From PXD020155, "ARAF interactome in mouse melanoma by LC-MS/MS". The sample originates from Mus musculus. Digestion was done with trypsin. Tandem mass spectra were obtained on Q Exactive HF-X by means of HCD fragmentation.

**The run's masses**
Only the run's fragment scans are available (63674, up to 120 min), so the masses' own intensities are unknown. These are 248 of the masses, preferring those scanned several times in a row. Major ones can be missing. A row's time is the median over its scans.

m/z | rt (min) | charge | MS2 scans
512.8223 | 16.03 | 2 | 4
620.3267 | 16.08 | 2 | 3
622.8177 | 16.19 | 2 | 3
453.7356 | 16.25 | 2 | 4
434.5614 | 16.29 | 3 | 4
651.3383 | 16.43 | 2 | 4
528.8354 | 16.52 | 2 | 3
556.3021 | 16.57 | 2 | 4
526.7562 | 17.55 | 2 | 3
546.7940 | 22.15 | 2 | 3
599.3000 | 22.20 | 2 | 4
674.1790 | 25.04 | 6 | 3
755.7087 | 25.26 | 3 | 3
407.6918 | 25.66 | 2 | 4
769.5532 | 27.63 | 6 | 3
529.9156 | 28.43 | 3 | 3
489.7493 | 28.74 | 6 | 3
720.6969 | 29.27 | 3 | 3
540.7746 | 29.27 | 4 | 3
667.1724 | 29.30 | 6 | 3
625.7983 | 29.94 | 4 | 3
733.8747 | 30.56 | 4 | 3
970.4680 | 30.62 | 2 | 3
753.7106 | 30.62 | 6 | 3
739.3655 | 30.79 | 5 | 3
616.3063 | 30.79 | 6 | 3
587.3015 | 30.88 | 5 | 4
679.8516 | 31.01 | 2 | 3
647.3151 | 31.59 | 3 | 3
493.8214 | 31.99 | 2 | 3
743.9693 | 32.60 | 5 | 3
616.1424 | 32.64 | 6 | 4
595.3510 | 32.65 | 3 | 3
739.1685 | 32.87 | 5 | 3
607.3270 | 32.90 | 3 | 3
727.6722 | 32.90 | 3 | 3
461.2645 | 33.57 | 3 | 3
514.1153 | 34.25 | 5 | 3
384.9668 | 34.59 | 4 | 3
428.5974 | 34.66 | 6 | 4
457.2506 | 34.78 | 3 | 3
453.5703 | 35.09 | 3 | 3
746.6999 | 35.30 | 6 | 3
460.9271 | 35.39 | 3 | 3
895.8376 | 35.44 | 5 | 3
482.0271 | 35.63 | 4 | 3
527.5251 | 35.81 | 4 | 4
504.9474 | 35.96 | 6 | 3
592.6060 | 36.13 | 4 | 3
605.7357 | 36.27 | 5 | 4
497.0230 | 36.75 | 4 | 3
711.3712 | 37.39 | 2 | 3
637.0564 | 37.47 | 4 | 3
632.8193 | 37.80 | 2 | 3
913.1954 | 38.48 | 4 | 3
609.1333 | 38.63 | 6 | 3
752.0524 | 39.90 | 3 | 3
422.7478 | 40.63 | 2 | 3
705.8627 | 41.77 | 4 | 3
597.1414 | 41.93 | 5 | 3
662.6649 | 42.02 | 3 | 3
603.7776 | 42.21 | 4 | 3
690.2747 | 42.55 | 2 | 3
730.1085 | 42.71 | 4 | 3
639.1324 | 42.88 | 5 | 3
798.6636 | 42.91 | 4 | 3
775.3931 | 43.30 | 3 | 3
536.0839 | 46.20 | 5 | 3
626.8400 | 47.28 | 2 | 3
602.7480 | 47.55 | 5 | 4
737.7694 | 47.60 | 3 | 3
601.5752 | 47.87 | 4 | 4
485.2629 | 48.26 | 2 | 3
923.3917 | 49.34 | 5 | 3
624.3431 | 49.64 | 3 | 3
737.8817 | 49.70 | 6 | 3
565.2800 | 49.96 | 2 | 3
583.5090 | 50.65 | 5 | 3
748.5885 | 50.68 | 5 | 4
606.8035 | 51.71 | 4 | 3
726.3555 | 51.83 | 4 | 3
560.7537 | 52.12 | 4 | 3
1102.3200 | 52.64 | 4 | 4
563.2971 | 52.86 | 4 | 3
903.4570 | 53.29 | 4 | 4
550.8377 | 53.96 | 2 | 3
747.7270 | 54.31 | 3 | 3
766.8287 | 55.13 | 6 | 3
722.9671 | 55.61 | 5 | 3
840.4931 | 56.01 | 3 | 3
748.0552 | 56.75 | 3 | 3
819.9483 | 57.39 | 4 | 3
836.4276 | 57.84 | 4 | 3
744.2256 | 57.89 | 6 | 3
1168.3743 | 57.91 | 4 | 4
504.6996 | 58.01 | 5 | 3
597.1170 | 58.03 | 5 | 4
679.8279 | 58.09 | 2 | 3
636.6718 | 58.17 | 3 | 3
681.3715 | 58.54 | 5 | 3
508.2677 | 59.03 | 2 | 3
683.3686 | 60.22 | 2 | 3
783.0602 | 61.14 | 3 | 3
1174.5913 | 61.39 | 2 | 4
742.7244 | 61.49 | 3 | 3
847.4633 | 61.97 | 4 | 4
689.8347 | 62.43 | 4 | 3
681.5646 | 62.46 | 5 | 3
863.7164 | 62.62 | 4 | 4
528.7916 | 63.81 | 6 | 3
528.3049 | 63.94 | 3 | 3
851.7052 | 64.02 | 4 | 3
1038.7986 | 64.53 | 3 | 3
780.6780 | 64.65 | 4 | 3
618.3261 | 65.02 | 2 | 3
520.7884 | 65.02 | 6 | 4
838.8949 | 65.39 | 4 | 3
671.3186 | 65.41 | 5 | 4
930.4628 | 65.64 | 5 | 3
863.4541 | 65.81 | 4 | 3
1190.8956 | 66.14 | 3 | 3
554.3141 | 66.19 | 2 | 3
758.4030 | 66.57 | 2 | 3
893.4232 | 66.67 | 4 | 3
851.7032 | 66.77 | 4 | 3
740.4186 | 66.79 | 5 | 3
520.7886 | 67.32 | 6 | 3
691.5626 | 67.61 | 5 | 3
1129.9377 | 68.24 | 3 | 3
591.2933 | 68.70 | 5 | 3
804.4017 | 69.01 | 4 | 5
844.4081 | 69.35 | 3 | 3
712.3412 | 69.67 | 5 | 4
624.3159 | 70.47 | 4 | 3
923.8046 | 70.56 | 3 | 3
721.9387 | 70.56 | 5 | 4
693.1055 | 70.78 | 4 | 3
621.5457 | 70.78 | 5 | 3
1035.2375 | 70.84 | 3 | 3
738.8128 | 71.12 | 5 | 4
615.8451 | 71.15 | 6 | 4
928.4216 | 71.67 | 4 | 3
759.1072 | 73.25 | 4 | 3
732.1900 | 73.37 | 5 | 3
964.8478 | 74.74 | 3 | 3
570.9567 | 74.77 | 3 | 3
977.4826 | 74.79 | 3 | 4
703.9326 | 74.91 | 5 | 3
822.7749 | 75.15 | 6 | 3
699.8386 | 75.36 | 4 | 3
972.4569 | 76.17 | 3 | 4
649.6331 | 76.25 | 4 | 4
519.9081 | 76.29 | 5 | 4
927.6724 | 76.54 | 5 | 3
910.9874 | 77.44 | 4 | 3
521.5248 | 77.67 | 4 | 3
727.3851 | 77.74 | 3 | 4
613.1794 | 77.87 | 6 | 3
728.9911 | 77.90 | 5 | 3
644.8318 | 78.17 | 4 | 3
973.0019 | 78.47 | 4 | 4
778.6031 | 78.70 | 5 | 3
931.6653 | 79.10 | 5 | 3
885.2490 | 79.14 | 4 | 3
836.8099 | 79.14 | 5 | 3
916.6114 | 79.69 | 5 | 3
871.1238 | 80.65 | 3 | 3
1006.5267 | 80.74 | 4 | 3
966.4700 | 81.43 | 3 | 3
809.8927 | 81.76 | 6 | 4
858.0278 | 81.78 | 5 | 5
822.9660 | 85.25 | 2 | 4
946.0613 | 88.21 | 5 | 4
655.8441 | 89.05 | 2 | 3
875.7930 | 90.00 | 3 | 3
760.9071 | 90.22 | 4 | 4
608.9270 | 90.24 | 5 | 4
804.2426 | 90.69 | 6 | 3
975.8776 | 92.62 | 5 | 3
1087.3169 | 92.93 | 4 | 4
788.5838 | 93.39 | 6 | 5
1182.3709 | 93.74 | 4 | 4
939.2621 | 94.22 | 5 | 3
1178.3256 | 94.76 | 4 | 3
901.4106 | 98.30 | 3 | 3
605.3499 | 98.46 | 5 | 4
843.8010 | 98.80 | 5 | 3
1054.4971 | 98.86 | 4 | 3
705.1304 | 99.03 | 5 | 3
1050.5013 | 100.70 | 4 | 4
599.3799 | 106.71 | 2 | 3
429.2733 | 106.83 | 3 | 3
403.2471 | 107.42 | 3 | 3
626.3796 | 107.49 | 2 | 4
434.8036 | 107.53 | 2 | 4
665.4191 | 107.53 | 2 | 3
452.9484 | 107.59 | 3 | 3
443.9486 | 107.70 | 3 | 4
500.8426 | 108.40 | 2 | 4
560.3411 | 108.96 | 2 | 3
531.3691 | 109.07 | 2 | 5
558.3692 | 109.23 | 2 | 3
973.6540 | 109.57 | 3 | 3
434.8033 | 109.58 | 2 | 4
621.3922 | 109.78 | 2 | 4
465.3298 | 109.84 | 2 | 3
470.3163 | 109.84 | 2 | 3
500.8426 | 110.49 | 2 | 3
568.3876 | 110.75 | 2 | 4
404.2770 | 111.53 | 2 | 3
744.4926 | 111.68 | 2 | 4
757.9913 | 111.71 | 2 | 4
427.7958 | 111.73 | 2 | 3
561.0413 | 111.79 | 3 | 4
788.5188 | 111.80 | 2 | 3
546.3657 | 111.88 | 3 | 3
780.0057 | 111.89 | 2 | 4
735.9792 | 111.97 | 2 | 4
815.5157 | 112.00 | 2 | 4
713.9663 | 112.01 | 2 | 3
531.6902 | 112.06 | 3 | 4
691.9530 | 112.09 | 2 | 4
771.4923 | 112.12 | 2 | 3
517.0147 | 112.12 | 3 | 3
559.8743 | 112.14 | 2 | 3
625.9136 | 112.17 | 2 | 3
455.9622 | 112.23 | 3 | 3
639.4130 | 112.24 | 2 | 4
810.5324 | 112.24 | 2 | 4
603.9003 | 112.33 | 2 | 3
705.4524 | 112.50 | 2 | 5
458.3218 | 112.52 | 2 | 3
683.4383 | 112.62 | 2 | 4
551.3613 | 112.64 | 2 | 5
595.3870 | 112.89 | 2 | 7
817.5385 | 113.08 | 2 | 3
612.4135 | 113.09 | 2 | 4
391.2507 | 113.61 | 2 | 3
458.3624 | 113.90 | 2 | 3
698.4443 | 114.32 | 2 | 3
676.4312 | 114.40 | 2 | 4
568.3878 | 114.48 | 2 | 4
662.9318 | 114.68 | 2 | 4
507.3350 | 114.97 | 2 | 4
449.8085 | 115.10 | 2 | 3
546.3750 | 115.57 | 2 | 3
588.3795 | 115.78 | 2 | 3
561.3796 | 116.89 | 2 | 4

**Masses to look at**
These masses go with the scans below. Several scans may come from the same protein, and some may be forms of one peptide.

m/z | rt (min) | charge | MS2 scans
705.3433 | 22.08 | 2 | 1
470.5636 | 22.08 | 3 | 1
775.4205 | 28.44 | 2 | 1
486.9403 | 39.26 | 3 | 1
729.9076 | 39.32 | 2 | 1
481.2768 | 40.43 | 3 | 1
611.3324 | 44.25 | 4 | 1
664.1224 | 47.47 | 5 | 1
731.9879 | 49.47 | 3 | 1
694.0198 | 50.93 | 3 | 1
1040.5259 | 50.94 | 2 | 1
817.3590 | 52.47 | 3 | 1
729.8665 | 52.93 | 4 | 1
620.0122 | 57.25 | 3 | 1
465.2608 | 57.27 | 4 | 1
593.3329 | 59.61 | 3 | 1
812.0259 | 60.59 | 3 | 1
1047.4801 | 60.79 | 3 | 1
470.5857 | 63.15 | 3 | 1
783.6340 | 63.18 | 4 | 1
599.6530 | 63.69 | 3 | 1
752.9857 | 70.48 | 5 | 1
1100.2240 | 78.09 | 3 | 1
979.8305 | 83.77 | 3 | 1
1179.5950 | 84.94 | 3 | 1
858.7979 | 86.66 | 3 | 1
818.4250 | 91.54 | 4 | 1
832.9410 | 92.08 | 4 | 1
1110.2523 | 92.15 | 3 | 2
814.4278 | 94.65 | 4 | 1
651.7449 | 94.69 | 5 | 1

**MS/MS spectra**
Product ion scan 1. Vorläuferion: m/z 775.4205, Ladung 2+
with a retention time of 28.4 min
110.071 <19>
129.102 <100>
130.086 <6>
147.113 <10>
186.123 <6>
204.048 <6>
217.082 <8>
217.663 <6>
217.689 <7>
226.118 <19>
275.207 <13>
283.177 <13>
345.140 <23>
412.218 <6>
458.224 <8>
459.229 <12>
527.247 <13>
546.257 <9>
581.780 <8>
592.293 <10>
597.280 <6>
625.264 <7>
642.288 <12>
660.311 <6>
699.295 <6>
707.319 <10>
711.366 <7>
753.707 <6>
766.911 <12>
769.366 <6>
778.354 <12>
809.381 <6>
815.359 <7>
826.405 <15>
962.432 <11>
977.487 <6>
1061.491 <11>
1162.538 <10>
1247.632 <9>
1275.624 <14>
Suggested sequence: RTNAENEFVTIKK
Conf.: 0.99
Source protein: Keratin, type II cytoskeletal 1 (KRT1, P04264, Homo sapiens) (or a close relative), a common contaminant
Matched peaks: [(129.10, "y1-H2O"), (130.09, "y1-NH3"), (147.11, "y1"), (275.21, "y2"), (581.78, "b10++"), (766.91, "precursor-NH3++"), (815.36, "b7"), (962.43, "b8"), (1061.49, "b9"), (1162.54, "b10"), (1247.63, "a11"), (1275.62, "b11")]

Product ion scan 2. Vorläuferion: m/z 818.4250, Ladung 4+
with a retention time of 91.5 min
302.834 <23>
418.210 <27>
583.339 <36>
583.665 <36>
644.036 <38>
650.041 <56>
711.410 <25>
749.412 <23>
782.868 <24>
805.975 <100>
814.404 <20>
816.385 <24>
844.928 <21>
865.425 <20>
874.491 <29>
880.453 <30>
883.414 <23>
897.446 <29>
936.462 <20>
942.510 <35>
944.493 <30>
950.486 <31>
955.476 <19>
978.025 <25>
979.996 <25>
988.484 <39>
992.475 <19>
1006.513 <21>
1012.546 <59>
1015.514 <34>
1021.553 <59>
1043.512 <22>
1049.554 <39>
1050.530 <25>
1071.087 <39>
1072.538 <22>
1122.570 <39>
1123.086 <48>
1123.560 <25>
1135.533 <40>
Suggested sequence: ALTGHLEEVVLAMLKTPAQFDADELRGAM[+15.9949]K
Conf.: 0.60
Source protein: Annexin A1 (Anxa1, P10107), if the peptide is right
Matched peaks: [(782.87, "y14++"), (897.45, "y16++"), (950.49, "b9"), (988.48, "y9-H2O"), (1021.55, "a10"), (1049.55, "b10")]

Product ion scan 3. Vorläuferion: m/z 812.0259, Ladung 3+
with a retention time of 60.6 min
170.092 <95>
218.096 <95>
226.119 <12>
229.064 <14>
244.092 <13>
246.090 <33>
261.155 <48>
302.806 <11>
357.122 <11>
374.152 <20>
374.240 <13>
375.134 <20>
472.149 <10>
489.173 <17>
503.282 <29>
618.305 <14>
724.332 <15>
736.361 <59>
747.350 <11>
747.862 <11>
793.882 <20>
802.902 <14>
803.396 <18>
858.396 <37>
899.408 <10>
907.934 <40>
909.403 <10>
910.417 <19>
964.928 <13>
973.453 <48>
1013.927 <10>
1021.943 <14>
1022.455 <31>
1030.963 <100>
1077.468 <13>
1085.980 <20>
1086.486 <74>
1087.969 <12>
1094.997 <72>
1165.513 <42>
Suggested sequence: NMQDMVEDYRNKYEDEINK
Conf.: 0.99
Source protein: Keratin, type II cytoskeletal 1 (KRT1, P04264, Homo sapiens) (or a close relative), a common contaminant
Matched peaks: [(218.10, "a2"), (229.06, "b2-NH3"), (244.09, "int. QD"), (246.09, "b2"), (261.16, "y2"), (357.12, "b3-NH3"), (374.15, "b3"), (374.24, "y3"), (375.13, "int. MQD"), (472.15, "b4-NH3"), (489.17, "b4"), (503.28, "y4"), (618.31, "y5"), (736.36, "y11++"), (747.35, "y6"), (793.88, "y12++"), (858.40, "y13++"), (899.41, "y14-NH3++"), (907.93, "y14++"), (910.42, "y7"), (964.93, "y15-NH3++"), (973.45, "y15++"), (1022.46, "y16-NH3++"), (1030.96, "y16++"), (1085.98, "y17-H2O++"), (1086.49, "y17-NH3++"), (1095.00, "y17++")]

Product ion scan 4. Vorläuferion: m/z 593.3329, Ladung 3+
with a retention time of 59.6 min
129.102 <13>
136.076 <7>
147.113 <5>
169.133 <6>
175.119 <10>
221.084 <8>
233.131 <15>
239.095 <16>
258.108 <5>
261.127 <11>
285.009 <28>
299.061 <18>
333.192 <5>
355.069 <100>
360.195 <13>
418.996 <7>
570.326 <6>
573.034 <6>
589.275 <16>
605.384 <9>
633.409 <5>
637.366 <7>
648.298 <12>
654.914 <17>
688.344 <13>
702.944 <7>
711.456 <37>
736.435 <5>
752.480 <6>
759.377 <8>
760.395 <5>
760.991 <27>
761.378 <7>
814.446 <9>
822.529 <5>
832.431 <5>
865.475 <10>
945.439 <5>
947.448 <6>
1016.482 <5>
Suggested sequence: KNLVDPFVEVSFAGKK
Conf.: 0.90
Source protein: Myoferlin (Myof, Q69ZN7)
Matched peaks: [(129.10, "y1-H2O"), (147.11, "y1"), (570.33, "b5"), (637.37, "y6"), (736.44, "y7"), (814.45, "b7"), (865.48, "y8")]

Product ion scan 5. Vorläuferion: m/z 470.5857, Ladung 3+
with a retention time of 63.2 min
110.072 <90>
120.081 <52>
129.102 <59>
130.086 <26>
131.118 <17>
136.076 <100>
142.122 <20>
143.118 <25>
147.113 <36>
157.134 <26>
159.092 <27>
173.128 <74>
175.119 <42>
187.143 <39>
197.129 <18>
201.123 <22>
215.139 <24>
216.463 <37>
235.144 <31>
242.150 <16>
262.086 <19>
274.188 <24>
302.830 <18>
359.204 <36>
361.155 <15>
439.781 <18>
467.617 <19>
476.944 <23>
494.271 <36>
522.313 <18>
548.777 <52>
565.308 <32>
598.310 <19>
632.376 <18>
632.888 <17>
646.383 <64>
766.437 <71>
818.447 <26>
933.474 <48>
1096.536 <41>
Suggested sequence: LTVYDWDRLTK
Conf.: 0.99
Source protein: Myoferlin (Myof, Q69ZN7)
Matched peaks: [(129.10, "y1-H2O"), (130.09, "y1-NH3"), (136.08, "Y immonium"), (147.11, "y1"), (159.09, "W immonium"), (187.14, "a2"), (197.13, "b2-H2O"), (215.14, "b2"), (548.78, "y8++"), (598.31, "y9++"), (632.38, "y5"), (818.45, "y6"), (933.47, "y7"), (1096.54, "y8")]

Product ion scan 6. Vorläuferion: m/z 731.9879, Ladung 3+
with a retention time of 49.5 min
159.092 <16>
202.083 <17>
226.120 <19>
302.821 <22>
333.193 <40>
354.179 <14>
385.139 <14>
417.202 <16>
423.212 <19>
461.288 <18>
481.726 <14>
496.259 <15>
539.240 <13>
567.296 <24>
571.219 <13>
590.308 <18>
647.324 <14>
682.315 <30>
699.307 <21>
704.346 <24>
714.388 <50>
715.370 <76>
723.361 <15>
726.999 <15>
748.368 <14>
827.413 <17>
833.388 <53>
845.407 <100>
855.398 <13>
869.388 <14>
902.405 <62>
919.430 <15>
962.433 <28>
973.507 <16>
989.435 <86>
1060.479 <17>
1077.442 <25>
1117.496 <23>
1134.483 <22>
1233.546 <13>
Suggested sequence: FGRQTGGEEDGASGYDAYWK
Conf.: 0.99
Source protein: Zinc finger protein 330 (Znf330, Q922H9)
Matched peaks: [(159.09, "W immonium"), (333.19, "y2"), (417.20, "b8++"), (481.73, "b9++"), (496.26, "y3"), (539.24, "b10++"), (567.30, "y4"), (590.31, "b5"), (647.32, "b6"), (682.32, "y5"), (704.35, "b7"), (833.39, "b8"), (902.41, "y7"), (962.43, "b9"), (989.44, "y8"), (1060.48, "y9"), (1077.44, "b10"), (1117.50, "y10"), (1134.48, "b11")]

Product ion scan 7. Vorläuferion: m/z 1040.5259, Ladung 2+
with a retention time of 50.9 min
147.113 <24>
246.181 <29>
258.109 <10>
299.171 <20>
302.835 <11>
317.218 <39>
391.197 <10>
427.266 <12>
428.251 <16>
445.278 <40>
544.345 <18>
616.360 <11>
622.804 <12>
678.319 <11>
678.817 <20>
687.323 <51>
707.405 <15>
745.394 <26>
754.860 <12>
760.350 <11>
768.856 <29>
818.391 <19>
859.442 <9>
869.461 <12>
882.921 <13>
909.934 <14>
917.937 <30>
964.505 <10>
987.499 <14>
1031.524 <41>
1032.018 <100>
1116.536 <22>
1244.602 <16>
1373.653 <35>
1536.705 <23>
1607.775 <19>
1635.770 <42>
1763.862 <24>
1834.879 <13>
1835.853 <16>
Suggested sequence: QARFLENQEQEYVQAVK
Conf.: 0.98
Source protein: Annexin A1 (Anxa1, P10107)
Matched peaks: [(147.11, "y1"), (246.18, "y2"), (258.11, "int. QE"), (299.17, "int. VQA"), (317.22, "y3"), (391.20, "int. YVQ"), (427.27, "y4-H2O"), (428.25, "y4-NH3"), (445.28, "y4"), (544.35, "y5"), (616.36, "b5"), (622.80, "b10++"), (678.32, "b11-H2O++"), (678.82, "b11-NH3++"), (687.32, "b11++"), (707.41, "y6"), (745.39, "b6"), (760.35, "b12-NH3++"), (768.86, "b12++"), (818.39, "b13++"), (859.44, "b7"), (917.94, "b15++"), (964.51, "y8"), (987.50, "b8"), (1031.52, "precursor-H2O++"), (1032.02, "precursor-NH3++"), (1116.54, "b9"), (1244.60, "b10"), (1373.65, "b11"), (1536.71, "b12"), (1607.78, "a13"), (1635.77, "b13"), (1834.88, "b15")]

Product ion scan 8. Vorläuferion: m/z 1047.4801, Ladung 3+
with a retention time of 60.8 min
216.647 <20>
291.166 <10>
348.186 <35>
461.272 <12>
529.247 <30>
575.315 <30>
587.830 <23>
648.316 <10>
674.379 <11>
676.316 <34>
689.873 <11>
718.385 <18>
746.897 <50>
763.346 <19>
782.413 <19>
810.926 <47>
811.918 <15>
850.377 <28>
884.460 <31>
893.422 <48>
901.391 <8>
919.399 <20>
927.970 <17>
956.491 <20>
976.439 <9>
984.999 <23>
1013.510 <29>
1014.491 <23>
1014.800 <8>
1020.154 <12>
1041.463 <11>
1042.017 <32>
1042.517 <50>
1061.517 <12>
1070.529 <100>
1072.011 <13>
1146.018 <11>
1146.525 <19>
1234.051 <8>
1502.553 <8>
Suggested sequence: SGGGGGRFSSC[+47.9847]GGGGGSFGAGGGFGSRSLVNLGGSK
Conf.: 0.90
Source protein: Keratin, type II cytoskeletal 1 (KRT1, P04264, Homo sapiens) (or a close relative), a common contaminant
Matched peaks: [(291.17, "y3"), (348.19, "y4"), (461.27, "y5"), (529.25, "b7"), (575.32, "y6"), (587.83, "y12++"), (648.32, "a8"), (674.38, "y7"), (676.32, "b8"), (689.87, "y14++"), (718.39, "y15++"), (746.90, "y16++"), (763.35, "b9"), (782.41, "y17++"), (810.93, "y18++"), (850.38, "b10"), (884.46, "y19++"), (927.97, "y20++"), (956.49, "y21++"), (985.00, "y22++"), (1013.51, "y23++"), (1041.46, "precursor-H2O+++"), (1042.02, "y24++"), (1042.52, "y24++ iso1"), (1061.52, "y25-H2O++"), (1070.53, "y25++"), (1146.02, "y26++"), (1146.53, "y26++ iso1")]

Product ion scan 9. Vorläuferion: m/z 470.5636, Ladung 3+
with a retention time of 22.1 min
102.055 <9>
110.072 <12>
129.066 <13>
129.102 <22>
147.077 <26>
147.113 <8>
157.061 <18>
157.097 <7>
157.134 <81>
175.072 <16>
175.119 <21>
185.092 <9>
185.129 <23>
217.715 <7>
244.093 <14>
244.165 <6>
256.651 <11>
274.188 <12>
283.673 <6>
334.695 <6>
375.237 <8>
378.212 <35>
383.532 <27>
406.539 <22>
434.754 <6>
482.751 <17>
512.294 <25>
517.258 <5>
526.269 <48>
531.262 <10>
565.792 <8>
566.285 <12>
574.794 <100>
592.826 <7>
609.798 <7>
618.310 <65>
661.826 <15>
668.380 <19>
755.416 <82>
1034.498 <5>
Suggested sequence: SSSPSSQREFAAR
Conf.: 0.99
Source protein: Lamina-associated polypeptide 2, isoforms alpha/zeta (Tmpo, Q61033)
Matched peaks: [(102.06, "E immonium"), (147.08, "a2"), (157.06, "b2-H2O"), (157.10, "int. SP-CO"), (175.07, "b2"), (175.12, "y1"), (185.09, "int. SP"), (244.09, "b3-H2O"), (383.53, "y10+++"), (482.75, "y8++"), (517.26, "y9-H2O++"), (526.27, "y9++"), (565.79, "y10-H2O++"), (566.29, "y10-NH3++"), (574.79, "y10++"), (609.80, "y11-NH3++"), (618.31, "y11++"), (661.83, "y12++"), (1034.50, "y9-NH3")]
Looks chimeric with: AISGVHTVR (2+), giving b2 185.13, y2 274.19, y3 375.24, y4 512.29, y6 668.38, y7 755.42

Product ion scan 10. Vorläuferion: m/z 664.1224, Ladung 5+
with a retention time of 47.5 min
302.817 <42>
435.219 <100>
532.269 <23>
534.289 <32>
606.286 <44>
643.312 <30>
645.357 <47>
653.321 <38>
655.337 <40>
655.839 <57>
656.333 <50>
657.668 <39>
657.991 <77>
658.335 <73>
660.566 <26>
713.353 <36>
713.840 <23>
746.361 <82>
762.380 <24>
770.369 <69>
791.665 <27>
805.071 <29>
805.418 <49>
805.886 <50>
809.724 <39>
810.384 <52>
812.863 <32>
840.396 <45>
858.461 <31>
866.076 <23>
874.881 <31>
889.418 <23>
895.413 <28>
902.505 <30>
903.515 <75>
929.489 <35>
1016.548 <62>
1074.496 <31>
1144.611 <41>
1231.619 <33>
Suggested sequence: SSGRVYYFNHITNASQWERPSGGSTVGGSSK
Conf.: 0.90
Source protein: Peptidyl-prolyl cis-trans isomerase NIMA-interacting 1 (Pin1, Q9QUR7)
Matched peaks: [(435.22, "y5"), (534.29, "y6"), (606.29, "b10++"), (653.32, "y14++"), (713.35, "b12++"), (746.36, "y15++"), (770.37, "b13++"), (805.89, "b14++"), (810.38, "y16++"), (840.40, "b15-H2O++"), (889.42, "y18++"), (1074.50, "b9")]

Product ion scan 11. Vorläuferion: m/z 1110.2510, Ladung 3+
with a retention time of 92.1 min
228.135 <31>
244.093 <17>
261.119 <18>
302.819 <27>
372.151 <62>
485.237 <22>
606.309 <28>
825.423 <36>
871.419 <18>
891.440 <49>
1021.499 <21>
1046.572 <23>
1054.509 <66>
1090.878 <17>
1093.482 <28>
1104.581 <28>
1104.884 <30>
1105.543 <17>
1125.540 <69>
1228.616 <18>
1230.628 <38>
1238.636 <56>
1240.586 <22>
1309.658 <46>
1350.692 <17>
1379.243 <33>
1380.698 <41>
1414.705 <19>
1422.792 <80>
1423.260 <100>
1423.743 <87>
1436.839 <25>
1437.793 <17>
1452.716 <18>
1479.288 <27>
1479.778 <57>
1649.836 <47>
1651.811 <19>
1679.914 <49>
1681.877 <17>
Suggested sequence: DAGQISGLNVLRVINEPTAAALAYGLDKSEDK
Conf.: 0.90
Source protein: Stress-70 protein, mitochondrial (Hspa9, P38647)
Matched peaks: [(228.14, "int. LN"), (244.09, "b3"), (372.15, "b4"), (485.24, "b5"), (606.31, "y5"), (825.42, "y16++"), (891.44, "y8"), (1054.51, "y9"), (1104.58, "precursor-NH3+++"), (1125.54, "y10"), (1238.64, "y11"), (1309.66, "y12"), (1379.24, "y26++"), (1380.70, "y13"), (1479.29, "y28++"), (1479.78, "y28++ iso1"), (1649.84, "y16"), (1679.91, "b16")]

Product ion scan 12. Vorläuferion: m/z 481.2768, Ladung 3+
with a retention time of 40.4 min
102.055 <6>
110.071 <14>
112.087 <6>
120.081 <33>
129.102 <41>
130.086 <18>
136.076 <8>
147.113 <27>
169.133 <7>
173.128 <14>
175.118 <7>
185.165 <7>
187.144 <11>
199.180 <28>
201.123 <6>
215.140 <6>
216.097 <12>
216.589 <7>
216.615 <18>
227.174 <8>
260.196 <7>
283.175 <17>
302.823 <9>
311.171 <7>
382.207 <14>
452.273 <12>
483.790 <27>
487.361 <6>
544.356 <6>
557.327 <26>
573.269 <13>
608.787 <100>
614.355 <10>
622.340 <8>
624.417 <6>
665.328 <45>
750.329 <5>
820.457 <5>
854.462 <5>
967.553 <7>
Suggested sequence: GGTLFGGEVHKVIK
Conf.: 0.99
Source protein: Lamina-associated polypeptide 2, isoforms alpha/zeta (Tmpo, Q61033)
Matched peaks: [(102.06, "E immonium"), (110.07, "H immonium"), (120.08, "F immonium"), (129.10, "y1-H2O"), (130.09, "y1-NH3"), (147.11, "y1"), (216.10, "b3"), (260.20, "y2"), (311.17, "b4-H2O"), (483.79, "y9++"), (487.36, "y4"), (557.33, "y10++"), (624.42, "y5")]

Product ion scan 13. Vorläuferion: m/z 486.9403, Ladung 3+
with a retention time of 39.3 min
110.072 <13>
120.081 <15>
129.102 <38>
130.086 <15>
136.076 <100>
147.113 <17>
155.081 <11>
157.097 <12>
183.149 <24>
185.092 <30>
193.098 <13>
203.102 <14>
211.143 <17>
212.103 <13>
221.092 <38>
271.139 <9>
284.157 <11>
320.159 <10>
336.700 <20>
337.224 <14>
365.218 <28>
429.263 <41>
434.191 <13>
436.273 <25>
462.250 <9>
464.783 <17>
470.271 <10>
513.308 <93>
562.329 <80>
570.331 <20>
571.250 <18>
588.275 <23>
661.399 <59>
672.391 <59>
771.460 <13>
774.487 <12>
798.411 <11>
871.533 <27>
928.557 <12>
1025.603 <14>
Suggested sequence: YGVNPGPIVGTTRK
Conf.: 0.99
Source protein: Lamina-associated polypeptide 2, isoforms alpha/zeta (Tmpo, Q61033)
Matched peaks: [(129.10, "y1-H2O"), (130.09, "y1-NH3"), (136.08, "Y immonium"), (147.11, "y1"), (155.08, "int. PG"), (157.10, "int. GV"), (183.15, "int. PI-CO"), (185.09, "int. TT-H2O"), (193.10, "a2"), (203.10, "int. TT"), (211.14, "int. PI"), (212.10, "int. NP"), (221.09, "b2"), (271.14, "int. GVN"), (320.16, "b3"), (365.22, "int. PGPI"), (436.27, "y8++"), (464.78, "y9++"), (513.31, "y10++"), (562.33, "y5"), (570.33, "y11++"), (571.25, "b6-NH3"), (588.28, "b6"), (661.40, "y6"), (774.49, "y7"), (798.41, "b8"), (871.53, "y8"), (928.56, "y9"), (1025.60, "y10")]

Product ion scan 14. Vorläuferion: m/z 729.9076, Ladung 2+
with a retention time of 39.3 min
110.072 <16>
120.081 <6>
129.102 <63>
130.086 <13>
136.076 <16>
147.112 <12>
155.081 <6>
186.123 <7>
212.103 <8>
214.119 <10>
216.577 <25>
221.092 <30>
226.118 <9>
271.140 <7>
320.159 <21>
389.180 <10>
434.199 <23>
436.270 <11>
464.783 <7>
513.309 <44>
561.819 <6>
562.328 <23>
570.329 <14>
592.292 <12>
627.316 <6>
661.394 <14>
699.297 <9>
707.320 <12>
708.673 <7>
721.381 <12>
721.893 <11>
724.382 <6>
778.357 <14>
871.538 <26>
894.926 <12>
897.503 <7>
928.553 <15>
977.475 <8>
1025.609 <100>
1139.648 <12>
Same neutral mass as scan 13, at another charge and at about the same time. Shared peaks include scan 13's y6, y8, y8++, y9, y9++, y10, y10++ and y11++.
Suggested sequence: YGVNPGPIVGTTRK
Conf.: 0.99
Source protein: Lamina-associated polypeptide 2, isoforms alpha/zeta (Tmpo, Q61033)
Matched peaks: [(129.10, "y1-H2O"), (130.09, "y1-NH3"), (136.08, "Y immonium"), (147.11, "y1"), (155.08, "int. PG"), (186.12, "int. VN-CO"), (212.10, "int. NP"), (214.12, "int. VN"), (221.09, "b2"), (271.14, "int. GVN"), (320.16, "b3"), (434.20, "b4"), (436.27, "y8++"), (464.78, "y9++"), (513.31, "y10++"), (561.82, "y11-NH3++"), (562.33, "y5"), (570.33, "y11++"), (661.39, "y6"), (871.54, "y8"), (928.55, "y9"), (1025.61, "y10"), (1139.65, "y11")]

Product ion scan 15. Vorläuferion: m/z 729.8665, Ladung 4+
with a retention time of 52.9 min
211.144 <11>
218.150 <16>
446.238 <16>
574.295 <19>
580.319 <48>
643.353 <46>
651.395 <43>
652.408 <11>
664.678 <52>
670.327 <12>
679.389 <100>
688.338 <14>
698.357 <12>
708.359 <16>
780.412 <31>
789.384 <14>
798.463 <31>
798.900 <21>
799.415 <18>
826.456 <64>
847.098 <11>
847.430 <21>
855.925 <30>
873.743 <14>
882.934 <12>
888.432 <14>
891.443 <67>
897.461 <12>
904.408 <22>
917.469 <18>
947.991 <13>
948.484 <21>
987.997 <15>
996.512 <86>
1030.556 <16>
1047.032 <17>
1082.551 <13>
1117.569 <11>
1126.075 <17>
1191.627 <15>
Suggested sequence: INGLENRVEVGKDQEFAIDTNGAGGQGK
Conf.: 0.60
Source protein: Filamin-B (Flnb, Q80X90), if the peptide is right
Matched peaks: [(446.24, "y5"), (574.30, "y7"), (688.34, "y8"), (780.41, "b7-NH3"), (789.38, "y9"), (904.41, "y10")]

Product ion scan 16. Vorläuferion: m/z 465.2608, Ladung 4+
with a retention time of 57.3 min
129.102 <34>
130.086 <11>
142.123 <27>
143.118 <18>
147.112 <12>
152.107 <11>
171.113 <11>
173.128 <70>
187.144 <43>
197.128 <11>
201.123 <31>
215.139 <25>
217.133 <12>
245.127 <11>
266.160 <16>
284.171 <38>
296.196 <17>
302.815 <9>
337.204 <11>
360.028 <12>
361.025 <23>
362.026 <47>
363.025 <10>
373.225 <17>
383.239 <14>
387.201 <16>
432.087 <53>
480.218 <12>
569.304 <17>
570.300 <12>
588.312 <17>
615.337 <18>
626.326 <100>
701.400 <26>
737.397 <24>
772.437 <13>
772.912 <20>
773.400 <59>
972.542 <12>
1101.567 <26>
Suggested sequence: LTVAPFKGGTLFGGEVHK
Conf.: 0.99
Source protein: Lamina-associated polypeptide 2, isoforms alpha/zeta (Tmpo, Q61033)
Matched peaks: [(129.10, "y1-H2O"), (130.09, "y1-NH3"), (143.12, "int. VA-CO"), (147.11, "y1"), (171.11, "int. VA"), (173.13, "int. TV-CO"), (187.14, "a2"), (197.13, "b2-H2O"), (201.12, "int. TV"), (215.14, "b2"), (217.13, "int. PF-CO"), (245.13, "int. PF"), (266.16, "y2-H2O"), (284.17, "y2"), (296.20, "b3-H2O"), (373.23, "int. PFK"), (383.24, "y3"), (387.20, "y7++"), (569.30, "y5"), (588.31, "int. PFKGGT"), (615.34, "y12++"), (626.33, "y6"), (737.40, "y14++"), (772.91, "y15++"), (773.40, "y7"), (972.54, "b10"), (1101.57, "y11")]

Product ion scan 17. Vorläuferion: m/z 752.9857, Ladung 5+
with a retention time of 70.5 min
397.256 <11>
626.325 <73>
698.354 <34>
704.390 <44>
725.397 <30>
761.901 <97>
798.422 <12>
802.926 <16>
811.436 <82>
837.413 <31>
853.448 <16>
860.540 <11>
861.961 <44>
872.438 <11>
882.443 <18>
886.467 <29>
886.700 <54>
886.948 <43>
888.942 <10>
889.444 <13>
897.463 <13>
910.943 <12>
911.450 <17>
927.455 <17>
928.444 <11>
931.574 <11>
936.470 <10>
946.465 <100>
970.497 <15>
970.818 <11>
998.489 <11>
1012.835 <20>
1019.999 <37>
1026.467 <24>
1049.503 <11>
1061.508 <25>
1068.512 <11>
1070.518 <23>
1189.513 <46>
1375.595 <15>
Suggested sequence: AFGPGIEGKDVFREATTDFTVDSRPLTQVGGDHIK
Conf.: 0.90
Source protein: Filamin-B (Flnb, Q80X90)
Matched peaks: [(397.26, "y3"), (626.33, "y6"), (704.39, "y13++"), (725.40, "y7"), (761.90, "y14++"), (802.93, "y15-NH3++"), (811.44, "y15++"), (853.45, "y8"), (861.96, "y16++"), (888.94, "b17++"), (889.44, "b17++ iso1"), (897.46, "y24+++"), (936.47, "b26+++"), (946.47, "b18++"), (1012.84, "b28+++"), (1020.00, "b19++"), (1061.51, "b20-H2O++"), (1070.52, "b20++")]

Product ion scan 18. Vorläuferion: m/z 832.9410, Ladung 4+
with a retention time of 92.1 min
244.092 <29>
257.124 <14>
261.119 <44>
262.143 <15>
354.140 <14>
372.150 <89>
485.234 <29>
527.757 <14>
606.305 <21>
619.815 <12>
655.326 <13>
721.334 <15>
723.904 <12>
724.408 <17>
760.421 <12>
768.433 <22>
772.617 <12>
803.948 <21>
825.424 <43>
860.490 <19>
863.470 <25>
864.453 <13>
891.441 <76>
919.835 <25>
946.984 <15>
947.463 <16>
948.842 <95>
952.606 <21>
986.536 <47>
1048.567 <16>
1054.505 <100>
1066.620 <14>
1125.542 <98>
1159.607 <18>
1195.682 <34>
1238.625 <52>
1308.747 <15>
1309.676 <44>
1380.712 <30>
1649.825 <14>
Same neutral mass as scan 11, at another charge and at about the same time. The peaks in common include that scan's y8, y9, y10, y11, y12, y13, y16 and y16++.
Suggested sequence: DAGQISGLNVLRVINEPTAAALAYGLDKSEDK
Conf.: 0.90
Source protein: Stress-70 protein, mitochondrial (Hspa9, P38647)
Matched peaks: [(244.09, "b3"), (257.12, "int. AGQ"), (262.14, "y2"), (354.14, "b4-H2O"), (372.15, "b4"), (485.23, "b5"), (527.76, "y9++"), (606.31, "y5"), (619.82, "y11++"), (655.33, "y12++"), (721.33, "y6"), (825.42, "y16++"), (891.44, "y8"), (919.84, "y26+++"), (948.84, "y27+++"), (986.54, "y28+++"), (1054.51, "y9"), (1125.54, "y10"), (1238.63, "y11"), (1309.68, "y12"), (1380.71, "y13"), (1649.83, "y16")]

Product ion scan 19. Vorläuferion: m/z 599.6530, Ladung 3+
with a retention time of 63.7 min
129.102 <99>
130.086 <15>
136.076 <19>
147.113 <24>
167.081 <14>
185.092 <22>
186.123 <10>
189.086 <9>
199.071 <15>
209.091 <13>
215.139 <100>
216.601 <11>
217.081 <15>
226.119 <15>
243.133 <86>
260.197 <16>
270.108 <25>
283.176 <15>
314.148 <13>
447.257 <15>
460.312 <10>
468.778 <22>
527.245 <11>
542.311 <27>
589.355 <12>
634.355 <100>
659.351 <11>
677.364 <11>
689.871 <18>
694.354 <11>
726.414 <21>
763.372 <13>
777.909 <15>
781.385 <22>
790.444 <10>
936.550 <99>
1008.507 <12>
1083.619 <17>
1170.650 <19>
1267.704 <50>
Suggested sequence: IEASEPSFPLHESILK
Conf.: 0.99
Source protein: Lamina-associated polypeptide 2, isoforms alpha/zeta (Tmpo, Q61033)
Matched peaks: [(129.10, "y1-H2O"), (130.09, "y1-NH3"), (147.11, "y1"), (167.08, "int. PS-H2O"), (185.09, "int. PS"), (189.09, "int. SE-CO"), (199.07, "int. SE-H2O"), (215.14, "a2"), (217.08, "int. SE"), (243.13, "b2"), (260.20, "y2"), (460.31, "y4"), (468.78, "y8++"), (542.31, "y9++"), (589.36, "y5"), (634.36, "y11++"), (677.36, "int. PLHESI"), (689.87, "y12-H2O++"), (726.41, "y6"), (777.91, "y14++"), (936.55, "y8"), (1083.62, "y9"), (1170.65, "y10"), (1267.70, "y11")]

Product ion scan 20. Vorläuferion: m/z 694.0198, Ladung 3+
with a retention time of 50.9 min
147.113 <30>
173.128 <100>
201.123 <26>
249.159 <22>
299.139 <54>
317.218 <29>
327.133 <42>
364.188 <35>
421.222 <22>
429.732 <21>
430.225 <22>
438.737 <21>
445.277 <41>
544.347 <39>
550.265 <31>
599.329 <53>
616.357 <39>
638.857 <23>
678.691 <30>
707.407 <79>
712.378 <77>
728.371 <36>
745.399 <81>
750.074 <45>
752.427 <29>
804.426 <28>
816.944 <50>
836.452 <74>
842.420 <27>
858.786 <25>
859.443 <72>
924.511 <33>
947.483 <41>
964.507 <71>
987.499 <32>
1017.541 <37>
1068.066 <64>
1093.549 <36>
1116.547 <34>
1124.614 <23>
Same neutral mass as scan 7, at another charge and at about the same time. The peaks in common include that scan's b8, b9, y1, y3, y4, y5, y6 and y8.
Suggested sequence: QARFLENQEQEYVQAVK
Conf.: 0.99
Source protein: Annexin A1 (Anxa1, P10107)
Matched peaks: [(147.11, "y1"), (317.22, "y3"), (421.22, "b7-H2O++"), (430.23, "b7++"), (445.28, "y4"), (544.35, "y5"), (550.27, "b9-NH3++"), (599.33, "b5-NH3"), (616.36, "b5"), (707.41, "y6"), (728.37, "b6-NH3"), (745.40, "b6"), (836.45, "y7"), (842.42, "b7-NH3"), (859.44, "b7"), (947.48, "y8-NH3"), (964.51, "y8"), (987.50, "b8"), (1093.55, "y9"), (1116.55, "b9")]

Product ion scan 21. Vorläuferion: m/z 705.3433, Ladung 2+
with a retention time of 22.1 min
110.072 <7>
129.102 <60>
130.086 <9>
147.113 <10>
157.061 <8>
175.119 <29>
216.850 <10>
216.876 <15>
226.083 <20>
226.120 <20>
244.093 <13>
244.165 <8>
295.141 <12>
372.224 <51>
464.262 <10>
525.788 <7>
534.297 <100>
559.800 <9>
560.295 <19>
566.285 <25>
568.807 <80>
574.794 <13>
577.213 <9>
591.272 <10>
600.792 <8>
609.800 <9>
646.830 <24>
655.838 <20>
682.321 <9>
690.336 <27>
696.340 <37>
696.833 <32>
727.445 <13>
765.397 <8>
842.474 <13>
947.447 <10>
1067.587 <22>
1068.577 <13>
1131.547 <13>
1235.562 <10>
Suggested sequence: SSSPSSQREFAAR
Conf.: 0.90
Source protein: Lamina-associated polypeptide 2, isoforms alpha/zeta (Tmpo, Q61033)
Matched peaks: [(157.06, "b2-H2O"), (175.12, "y1"), (244.09, "b3-H2O"), (464.26, "y4"), (566.29, "y10-NH3++"), (574.79, "y10++"), (609.80, "y11-NH3++"), (696.34, "precursor-H2O++"), (696.83, "precursor-NH3++"), (1131.55, "y10-NH3"), (1235.56, "b12")]

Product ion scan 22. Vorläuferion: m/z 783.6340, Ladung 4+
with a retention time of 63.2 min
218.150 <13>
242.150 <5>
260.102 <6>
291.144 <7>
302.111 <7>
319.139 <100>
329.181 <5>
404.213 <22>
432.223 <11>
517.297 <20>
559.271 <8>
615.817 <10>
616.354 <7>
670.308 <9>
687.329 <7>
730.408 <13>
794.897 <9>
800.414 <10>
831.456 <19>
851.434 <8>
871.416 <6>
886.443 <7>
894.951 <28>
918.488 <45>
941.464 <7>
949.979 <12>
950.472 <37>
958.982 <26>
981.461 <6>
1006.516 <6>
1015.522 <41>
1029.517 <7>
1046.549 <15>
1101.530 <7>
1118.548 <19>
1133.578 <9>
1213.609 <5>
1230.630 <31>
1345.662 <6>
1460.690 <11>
Suggested sequence: GFHQVPFASTVFIERSDFKEESEPGYK
Conf.: 0.60
Source protein: Glutamine--tRNA ligase (Qars1, Q8BML9), if the peptide is right
Matched peaks: [(687.33, "y17+++"), (941.46, "b25+++")]
Looks chimeric with: NGFIQSLKDDPSQSTNVLGEAK (3+), giving y2 218.15, b3 319.14, y4 404.21, b4 432.22, y5 517.30, y7 730.41, y8 831.46, y9 918.49, y10 1046.55, b10 1118.55, y11 1133.58, y12 1230.63, y13 1345.66, y14 1460.69

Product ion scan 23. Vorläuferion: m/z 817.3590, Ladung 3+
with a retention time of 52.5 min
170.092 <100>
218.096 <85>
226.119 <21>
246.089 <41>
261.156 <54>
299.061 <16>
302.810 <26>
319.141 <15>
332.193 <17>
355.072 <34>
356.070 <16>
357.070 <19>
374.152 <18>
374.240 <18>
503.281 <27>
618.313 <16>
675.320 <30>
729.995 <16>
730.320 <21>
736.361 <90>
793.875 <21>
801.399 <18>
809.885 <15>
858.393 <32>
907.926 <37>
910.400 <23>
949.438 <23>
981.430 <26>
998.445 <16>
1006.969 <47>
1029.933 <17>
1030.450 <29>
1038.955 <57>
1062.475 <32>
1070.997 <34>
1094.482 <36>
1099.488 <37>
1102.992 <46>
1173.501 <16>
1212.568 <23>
Against scan 3, this peptide measures about 16.00 Da heavier. Shared peaks include scan 3's y3, y4, y5, y7, y11++, y12++, y13++ and y14++. Moved by the same mass, divided by the ion's charge: that scan's y15++ to 981.43, y16++ to 1038.96, y17++ to 1102.99.
Suggested sequence: NMQDM[+15.9949]VEDYRNKYEDEINK
Conf.: 0.99
Source protein: Keratin, type II cytoskeletal 1 (KRT1, P04264, Homo sapiens) (or a close relative), a common contaminant
Matched peaks: [(218.10, "a2"), (246.09, "b2"), (261.16, "y2"), (374.15, "b3"), (374.24, "y3"), (503.28, "y4"), (618.31, "y5"), (730.32, "y6-NH3"), (736.36, "y11++"), (793.88, "y12++"), (858.39, "y13++"), (907.93, "y14++"), (910.40, "y7"), (981.43, "y15++"), (1030.45, "y16-NH3++"), (1038.96, "y16++"), (1071.00, "y17-CH4SO++"), (1094.48, "y17-NH3++"), (1102.99, "y17++")]

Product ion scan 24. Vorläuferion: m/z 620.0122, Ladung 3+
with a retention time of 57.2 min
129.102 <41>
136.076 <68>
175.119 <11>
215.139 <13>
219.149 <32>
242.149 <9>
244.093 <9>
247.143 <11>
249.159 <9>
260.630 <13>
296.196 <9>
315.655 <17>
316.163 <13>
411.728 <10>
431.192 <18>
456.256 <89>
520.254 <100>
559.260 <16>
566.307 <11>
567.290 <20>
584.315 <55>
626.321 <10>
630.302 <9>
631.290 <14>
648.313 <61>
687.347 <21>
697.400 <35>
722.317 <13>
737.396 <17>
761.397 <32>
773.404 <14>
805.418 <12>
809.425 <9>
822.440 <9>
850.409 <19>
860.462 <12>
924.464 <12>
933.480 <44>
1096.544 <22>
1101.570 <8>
The same neutral mass as scan 16, in a different charge state and at about the same time. Shared peaks include scan 16's b2, y6, y7, y11 and y14++.
Suggested sequence: LTVAPFKGGTLFGGEVHK
Conf.: 0.90
Source protein: Lamina-associated polypeptide 2, isoforms alpha/zeta (Tmpo, Q61033)
Matched peaks: [(129.10, "y1-H2O"), (215.14, "b2"), (296.20, "b3-H2O"), (626.32, "y6"), (737.40, "y14++"), (773.40, "y7"), (822.44, "y16++"), (1101.57, "y11")]

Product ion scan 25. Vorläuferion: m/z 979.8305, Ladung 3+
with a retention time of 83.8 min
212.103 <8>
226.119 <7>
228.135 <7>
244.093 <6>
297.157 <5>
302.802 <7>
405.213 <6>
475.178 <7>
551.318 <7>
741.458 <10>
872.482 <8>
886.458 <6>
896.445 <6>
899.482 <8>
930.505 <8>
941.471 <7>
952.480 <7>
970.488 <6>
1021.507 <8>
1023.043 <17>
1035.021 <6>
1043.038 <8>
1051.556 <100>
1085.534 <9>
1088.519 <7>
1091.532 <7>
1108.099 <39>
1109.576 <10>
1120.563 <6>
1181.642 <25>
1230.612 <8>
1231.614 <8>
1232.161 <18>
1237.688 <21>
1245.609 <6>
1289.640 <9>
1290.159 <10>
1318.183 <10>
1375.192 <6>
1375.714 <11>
Suggested sequence: STNGDTFLGGEDFDQALLRHIVKEFK
Conf.: 0.90
Source protein: Stress-70 protein, mitochondrial (Hspa9, P38647)
Matched peaks: [(228.14, "int. LGG"), (244.09, "int. DQ"), (405.21, "y3-H2O"), (475.18, "b5"), (551.32, "y4"), (741.46, "y12++"), (1023.04, "y17++"), (1043.04, "y18-NH3++"), (1051.56, "y18++"), (1108.10, "y19++"), (1181.64, "y20++"), (1232.16, "y21++"), (1318.18, "y23++"), (1375.19, "y24++")]

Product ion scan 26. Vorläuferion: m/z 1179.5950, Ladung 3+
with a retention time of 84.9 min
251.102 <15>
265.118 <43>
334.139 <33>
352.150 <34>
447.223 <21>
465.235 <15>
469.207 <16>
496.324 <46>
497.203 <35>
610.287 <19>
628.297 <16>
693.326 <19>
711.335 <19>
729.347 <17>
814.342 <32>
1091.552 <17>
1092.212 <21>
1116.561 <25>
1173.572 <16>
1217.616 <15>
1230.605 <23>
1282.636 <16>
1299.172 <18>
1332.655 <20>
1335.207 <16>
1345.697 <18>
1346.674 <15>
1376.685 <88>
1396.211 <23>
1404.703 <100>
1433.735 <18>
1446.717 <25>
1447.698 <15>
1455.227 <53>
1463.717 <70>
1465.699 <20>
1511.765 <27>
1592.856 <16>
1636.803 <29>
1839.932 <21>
Suggested sequence: TYSYLTPDLWKETVFTKSPYQEFTDHLVK
Conf.: 0.90
Source protein: Small ribosomal subunit protein uS5 (Rps2, P25444)
Matched peaks: [(251.10, "int. YS"), (265.12, "b2"), (334.14, "b3-H2O"), (352.15, "b3"), (465.24, "int. SYLT"), (496.32, "y4"), (497.20, "b4-H2O"), (610.29, "b5-H2O"), (628.30, "b5"), (711.34, "b6-H2O"), (729.35, "b6"), (1091.55, "y27+++"), (1116.56, "y9"), (1173.57, "precursor-H2O+++"), (1376.69, "y11"), (1396.21, "y23-NH3++"), (1404.70, "y23++"), (1455.23, "y24++"), (1463.72, "y12"), (1511.77, "y25++"), (1636.80, "y27++"), (1839.93, "y15")]

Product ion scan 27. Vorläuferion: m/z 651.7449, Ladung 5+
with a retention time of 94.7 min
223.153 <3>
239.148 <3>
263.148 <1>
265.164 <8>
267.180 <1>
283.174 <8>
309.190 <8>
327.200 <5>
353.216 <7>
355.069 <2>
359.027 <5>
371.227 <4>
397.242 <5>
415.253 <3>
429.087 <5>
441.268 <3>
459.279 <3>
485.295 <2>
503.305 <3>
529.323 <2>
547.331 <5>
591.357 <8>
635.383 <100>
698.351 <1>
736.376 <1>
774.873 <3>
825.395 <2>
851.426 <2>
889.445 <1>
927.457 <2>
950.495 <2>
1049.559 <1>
Suggested sequence: ALTGHLEEVVLAMLKTPAQFDADELRGAMK
Conf.: 0.60
Source protein: Annexin A1 (Anxa1, P10107), if the peptide is right
Matched peaks: [(698.35, "y19+++"), (774.87, "y14++"), (825.40, "y15++"), (851.43, "b8"), (889.45, "y16++"), (950.50, "b9"), (1049.56, "b10")]

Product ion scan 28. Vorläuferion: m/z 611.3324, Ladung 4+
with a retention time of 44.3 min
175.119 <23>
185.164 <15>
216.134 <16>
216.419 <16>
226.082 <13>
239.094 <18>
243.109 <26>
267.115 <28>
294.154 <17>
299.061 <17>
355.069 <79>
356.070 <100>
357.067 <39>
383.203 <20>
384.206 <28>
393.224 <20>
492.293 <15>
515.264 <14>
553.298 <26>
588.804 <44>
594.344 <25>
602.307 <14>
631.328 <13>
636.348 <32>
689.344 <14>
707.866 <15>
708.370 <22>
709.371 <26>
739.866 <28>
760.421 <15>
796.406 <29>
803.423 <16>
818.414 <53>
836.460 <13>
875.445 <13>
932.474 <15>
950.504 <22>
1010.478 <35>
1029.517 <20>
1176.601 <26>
Suggested sequence: SVVSHSLTTLGVEVSKPPPQHDK
Conf.: 0.60
Source protein: Lamina-associated polypeptide 2, isoforms alpha/zeta (Tmpo, Q61033), if the peptide is right
Matched peaks: [(631.33, "y11++"), (709.37, "y13++"), (818.41, "y7")]

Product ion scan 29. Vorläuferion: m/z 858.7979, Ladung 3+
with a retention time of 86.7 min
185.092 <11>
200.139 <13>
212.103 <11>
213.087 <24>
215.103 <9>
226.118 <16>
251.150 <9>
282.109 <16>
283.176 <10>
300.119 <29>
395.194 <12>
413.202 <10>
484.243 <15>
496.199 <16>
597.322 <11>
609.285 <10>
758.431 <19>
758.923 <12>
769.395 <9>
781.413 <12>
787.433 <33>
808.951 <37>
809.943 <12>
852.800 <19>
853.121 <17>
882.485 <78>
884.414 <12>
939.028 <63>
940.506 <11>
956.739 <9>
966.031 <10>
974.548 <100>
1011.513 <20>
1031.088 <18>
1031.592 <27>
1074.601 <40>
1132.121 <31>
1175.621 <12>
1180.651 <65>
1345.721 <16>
Suggested sequence: [+42.0106]-ATPDSLALFTGLGLSENKARETLK
Conf.: 0.90
Source protein: Glutamine--tRNA ligase (Qars1, Q8BML9)
Matched peaks: [(185.09, "int. PD-CO"), (200.14, "int. KA"), (213.09, "int. PD"), (215.10, "b2"), (282.11, "int. PDS-H2O"), (300.12, "int. PDS"), (413.20, "int. PDSL"), (484.24, "int. PDSLA"), (496.20, "b5-H2O"), (597.32, "int. PDSLAL"), (609.29, "b6-H2O"), (758.43, "y14++"), (787.43, "y22+++"), (808.95, "y15++"), (852.80, "precursor-H2O+++"), (853.12, "precursor-NH3+++"), (882.49, "y16++"), (939.03, "y17++"), (966.03, "y18-NH3++"), (974.55, "y18++"), (1031.09, "y19++"), (1031.59, "y19++ iso1"), (1074.60, "y20++"), (1132.12, "y21++"), (1175.62, "y10"), (1180.65, "y22++")]

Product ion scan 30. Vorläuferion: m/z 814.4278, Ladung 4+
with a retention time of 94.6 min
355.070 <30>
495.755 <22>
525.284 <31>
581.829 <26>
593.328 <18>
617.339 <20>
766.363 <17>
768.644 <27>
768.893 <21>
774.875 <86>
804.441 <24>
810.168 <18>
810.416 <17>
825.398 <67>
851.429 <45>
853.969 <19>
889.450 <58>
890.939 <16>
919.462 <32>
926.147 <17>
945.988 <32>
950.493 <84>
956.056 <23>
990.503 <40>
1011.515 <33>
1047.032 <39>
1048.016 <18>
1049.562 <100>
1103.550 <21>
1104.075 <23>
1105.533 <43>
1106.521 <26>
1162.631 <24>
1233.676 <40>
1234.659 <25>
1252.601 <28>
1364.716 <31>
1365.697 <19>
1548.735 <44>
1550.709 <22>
Suggested sequence: ALTGHLEEVVLAMLKTPAQFDADELRGAMK
Conf.: 0.90
Source protein: Annexin A1 (Anxa1, P10107)
Matched peaks: [(495.76, "y9++"), (525.28, "b10++"), (581.83, "b11++"), (617.34, "b12++"), (766.36, "y14-NH3++"), (774.88, "y14++"), (804.44, "y7"), (810.17, "precursor-NH3++++"), (810.42, "precursor-NH3++++ iso1"), (825.40, "y15++"), (851.43, "b8"), (853.97, "b16++"), (889.45, "y16++"), (919.46, "y8"), (945.99, "y17++"), (950.49, "b9"), (990.50, "y9"), (1011.52, "y18++"), (1047.03, "y19++"), (1049.56, "b10"), (1103.55, "y20++"), (1105.53, "y10"), (1162.63, "b11"), (1233.68, "b12"), (1252.60, "y11"), (1364.72, "b13"), (1548.74, "y14")]

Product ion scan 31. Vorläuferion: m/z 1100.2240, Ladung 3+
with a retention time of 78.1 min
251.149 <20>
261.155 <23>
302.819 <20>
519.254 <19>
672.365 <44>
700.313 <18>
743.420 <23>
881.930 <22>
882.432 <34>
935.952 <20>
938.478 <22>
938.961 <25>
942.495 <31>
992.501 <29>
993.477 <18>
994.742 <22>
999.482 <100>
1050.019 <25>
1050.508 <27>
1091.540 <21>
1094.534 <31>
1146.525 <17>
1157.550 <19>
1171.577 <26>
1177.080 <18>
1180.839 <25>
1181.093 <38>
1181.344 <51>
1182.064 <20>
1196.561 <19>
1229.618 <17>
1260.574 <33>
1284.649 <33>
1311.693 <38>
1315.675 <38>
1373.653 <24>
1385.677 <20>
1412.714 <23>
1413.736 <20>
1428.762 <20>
Suggested sequence: TDKPRLEDKDDLDVTELSNEELLDQLVR
Conf.: 0.60
Source protein: Lamina-associated polypeptide 2, isoforms alpha/zeta (Tmpo, Q61033), if the peptide is right
Matched peaks: [(935.95, "b16++"), (992.50, "b17++"), (1094.53, "precursor-NH3+++"), (1157.55, "b20++"), (1315.68, "y11"), (1428.76, "y12")]

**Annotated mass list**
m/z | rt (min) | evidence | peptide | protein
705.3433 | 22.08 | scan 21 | SSSPSSQREFAAR | Tmpo
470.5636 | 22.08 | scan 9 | SSSPSSQREFAAR | Tmpo
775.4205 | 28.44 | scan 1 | RTNAENEFVTIKK | KRT1 of Homo sapiens (or a close relative), a contaminant
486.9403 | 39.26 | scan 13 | YGVNPGPIVGTTRK | Tmpo
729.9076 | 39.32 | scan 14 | YGVNPGPIVGTTRK | Tmpo
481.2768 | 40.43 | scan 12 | GGTLFGGEVHKVIK | Tmpo
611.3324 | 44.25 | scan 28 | SVVSHSLTTLGVEVSKPPPQHDK (uncertain) | Tmpo, if the peptide is right
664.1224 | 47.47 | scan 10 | SSGRVYYFNHITNASQWERPSGGSTVGGSSK | Pin1
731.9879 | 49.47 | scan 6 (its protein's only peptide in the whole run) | FGRQTGGEEDGASGYDAYWK | Znf330 (rests on one peptide)
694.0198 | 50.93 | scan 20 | QARFLENQEQEYVQAVK | Anxa1
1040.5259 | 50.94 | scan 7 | QARFLENQEQEYVQAVK | Anxa1
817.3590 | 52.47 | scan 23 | NMQDM[+15.9949]VEDYRNKYEDEINK | KRT1 of Homo sapiens (or a close relative), a contaminant
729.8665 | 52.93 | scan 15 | INGLENRVEVGKDQEFAIDTNGAGGQGK (uncertain) | Flnb, if the peptide is right
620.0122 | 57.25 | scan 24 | LTVAPFKGGTLFGGEVHK | Tmpo
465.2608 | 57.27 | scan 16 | LTVAPFKGGTLFGGEVHK | Tmpo
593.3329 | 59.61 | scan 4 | KNLVDPFVEVSFAGKK | Myof
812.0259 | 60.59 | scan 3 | NMQDMVEDYRNKYEDEINK | KRT1 of Homo sapiens (or a close relative), a contaminant
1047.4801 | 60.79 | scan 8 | SGGGGGRFSSC[+47.9847]GGGGGSFGAGGGFGSRSLVNLGGSK | KRT1 of Homo sapiens (or a close relative), a contaminant
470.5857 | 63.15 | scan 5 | LTVYDWDRLTK | Myof
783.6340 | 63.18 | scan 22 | GFHQVPFASTVFIERSDFKEESEPGYK (uncertain) | Qars1, if the peptide is right
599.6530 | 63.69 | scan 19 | IEASEPSFPLHESILK | Tmpo
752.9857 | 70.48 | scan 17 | AFGPGIEGKDVFREATTDFTVDSRPLTQVGGDHIK | Flnb
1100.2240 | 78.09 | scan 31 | TDKPRLEDKDDLDVTELSNEELLDQLVR (uncertain) | Tmpo, if the peptide is right
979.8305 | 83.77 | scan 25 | STNGDTFLGGEDFDQALLRHIVKEFK | Hspa9
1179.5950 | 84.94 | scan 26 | TYSYLTPDLWKETVFTKSPYQEFTDHLVK | Rps2
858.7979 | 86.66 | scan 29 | [+42.0106]-ATPDSLALFTGLGLSENKARETLK | Qars1
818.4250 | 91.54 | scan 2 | ALTGHLEEVVLAMLKTPAQFDADELRGAM[+15.9949]K (uncertain) | Anxa1, if the peptide is right
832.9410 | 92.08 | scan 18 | DAGQISGLNVLRVINEPTAAALAYGLDKSEDK | Hspa9
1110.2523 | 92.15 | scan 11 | DAGQISGLNVLRVINEPTAAALAYGLDKSEDK | Hspa9
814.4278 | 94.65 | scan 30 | ALTGHLEEVVLAMLKTPAQFDADELRGAMK | Anxa1
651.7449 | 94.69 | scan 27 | ALTGHLEEVVLAMLKTPAQFDADELRGAMK (uncertain) | Anxa1, if the peptide is right

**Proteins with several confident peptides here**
- Scans 1, 3, 8 and 23: 3 peptides of Keratin, type II cytoskeletal 1 (KRT1, P04264, Homo sapiens), a common contaminant. These scans cover residues 39-74 and 258-289 of its 644 residues.
- Scans 4 and 5: 2 peptides of Myoferlin (Myof, Q69ZN7). These scans cover residues 392-407 and 440-450 of its 2048 residues.
- Scans 7, 20 and 30: 2 peptides of Annexin A1 (Anxa1, P10107). These scans cover residues 10-26 and 99-128 of its 346 residues. Scans 2 and 27 may belong here too.
- Scans 9, 12, 13, 14, 16, 19, 21 and 24: 5 peptides of Lamina-associated polypeptide 2, isoforms alpha/zeta (Tmpo, Q61033). These scans cover residues 126-139, 289-301, 484-499 and 667-687 of its 693 residues. Scans 28 and 31 may belong here too.
- Scans 11, 18 and 25: 2 peptides of Stress-70 protein, mitochondrial (Hspa9, P38647). These scans cover residues 207-238 and 266-291 of its 679 residues.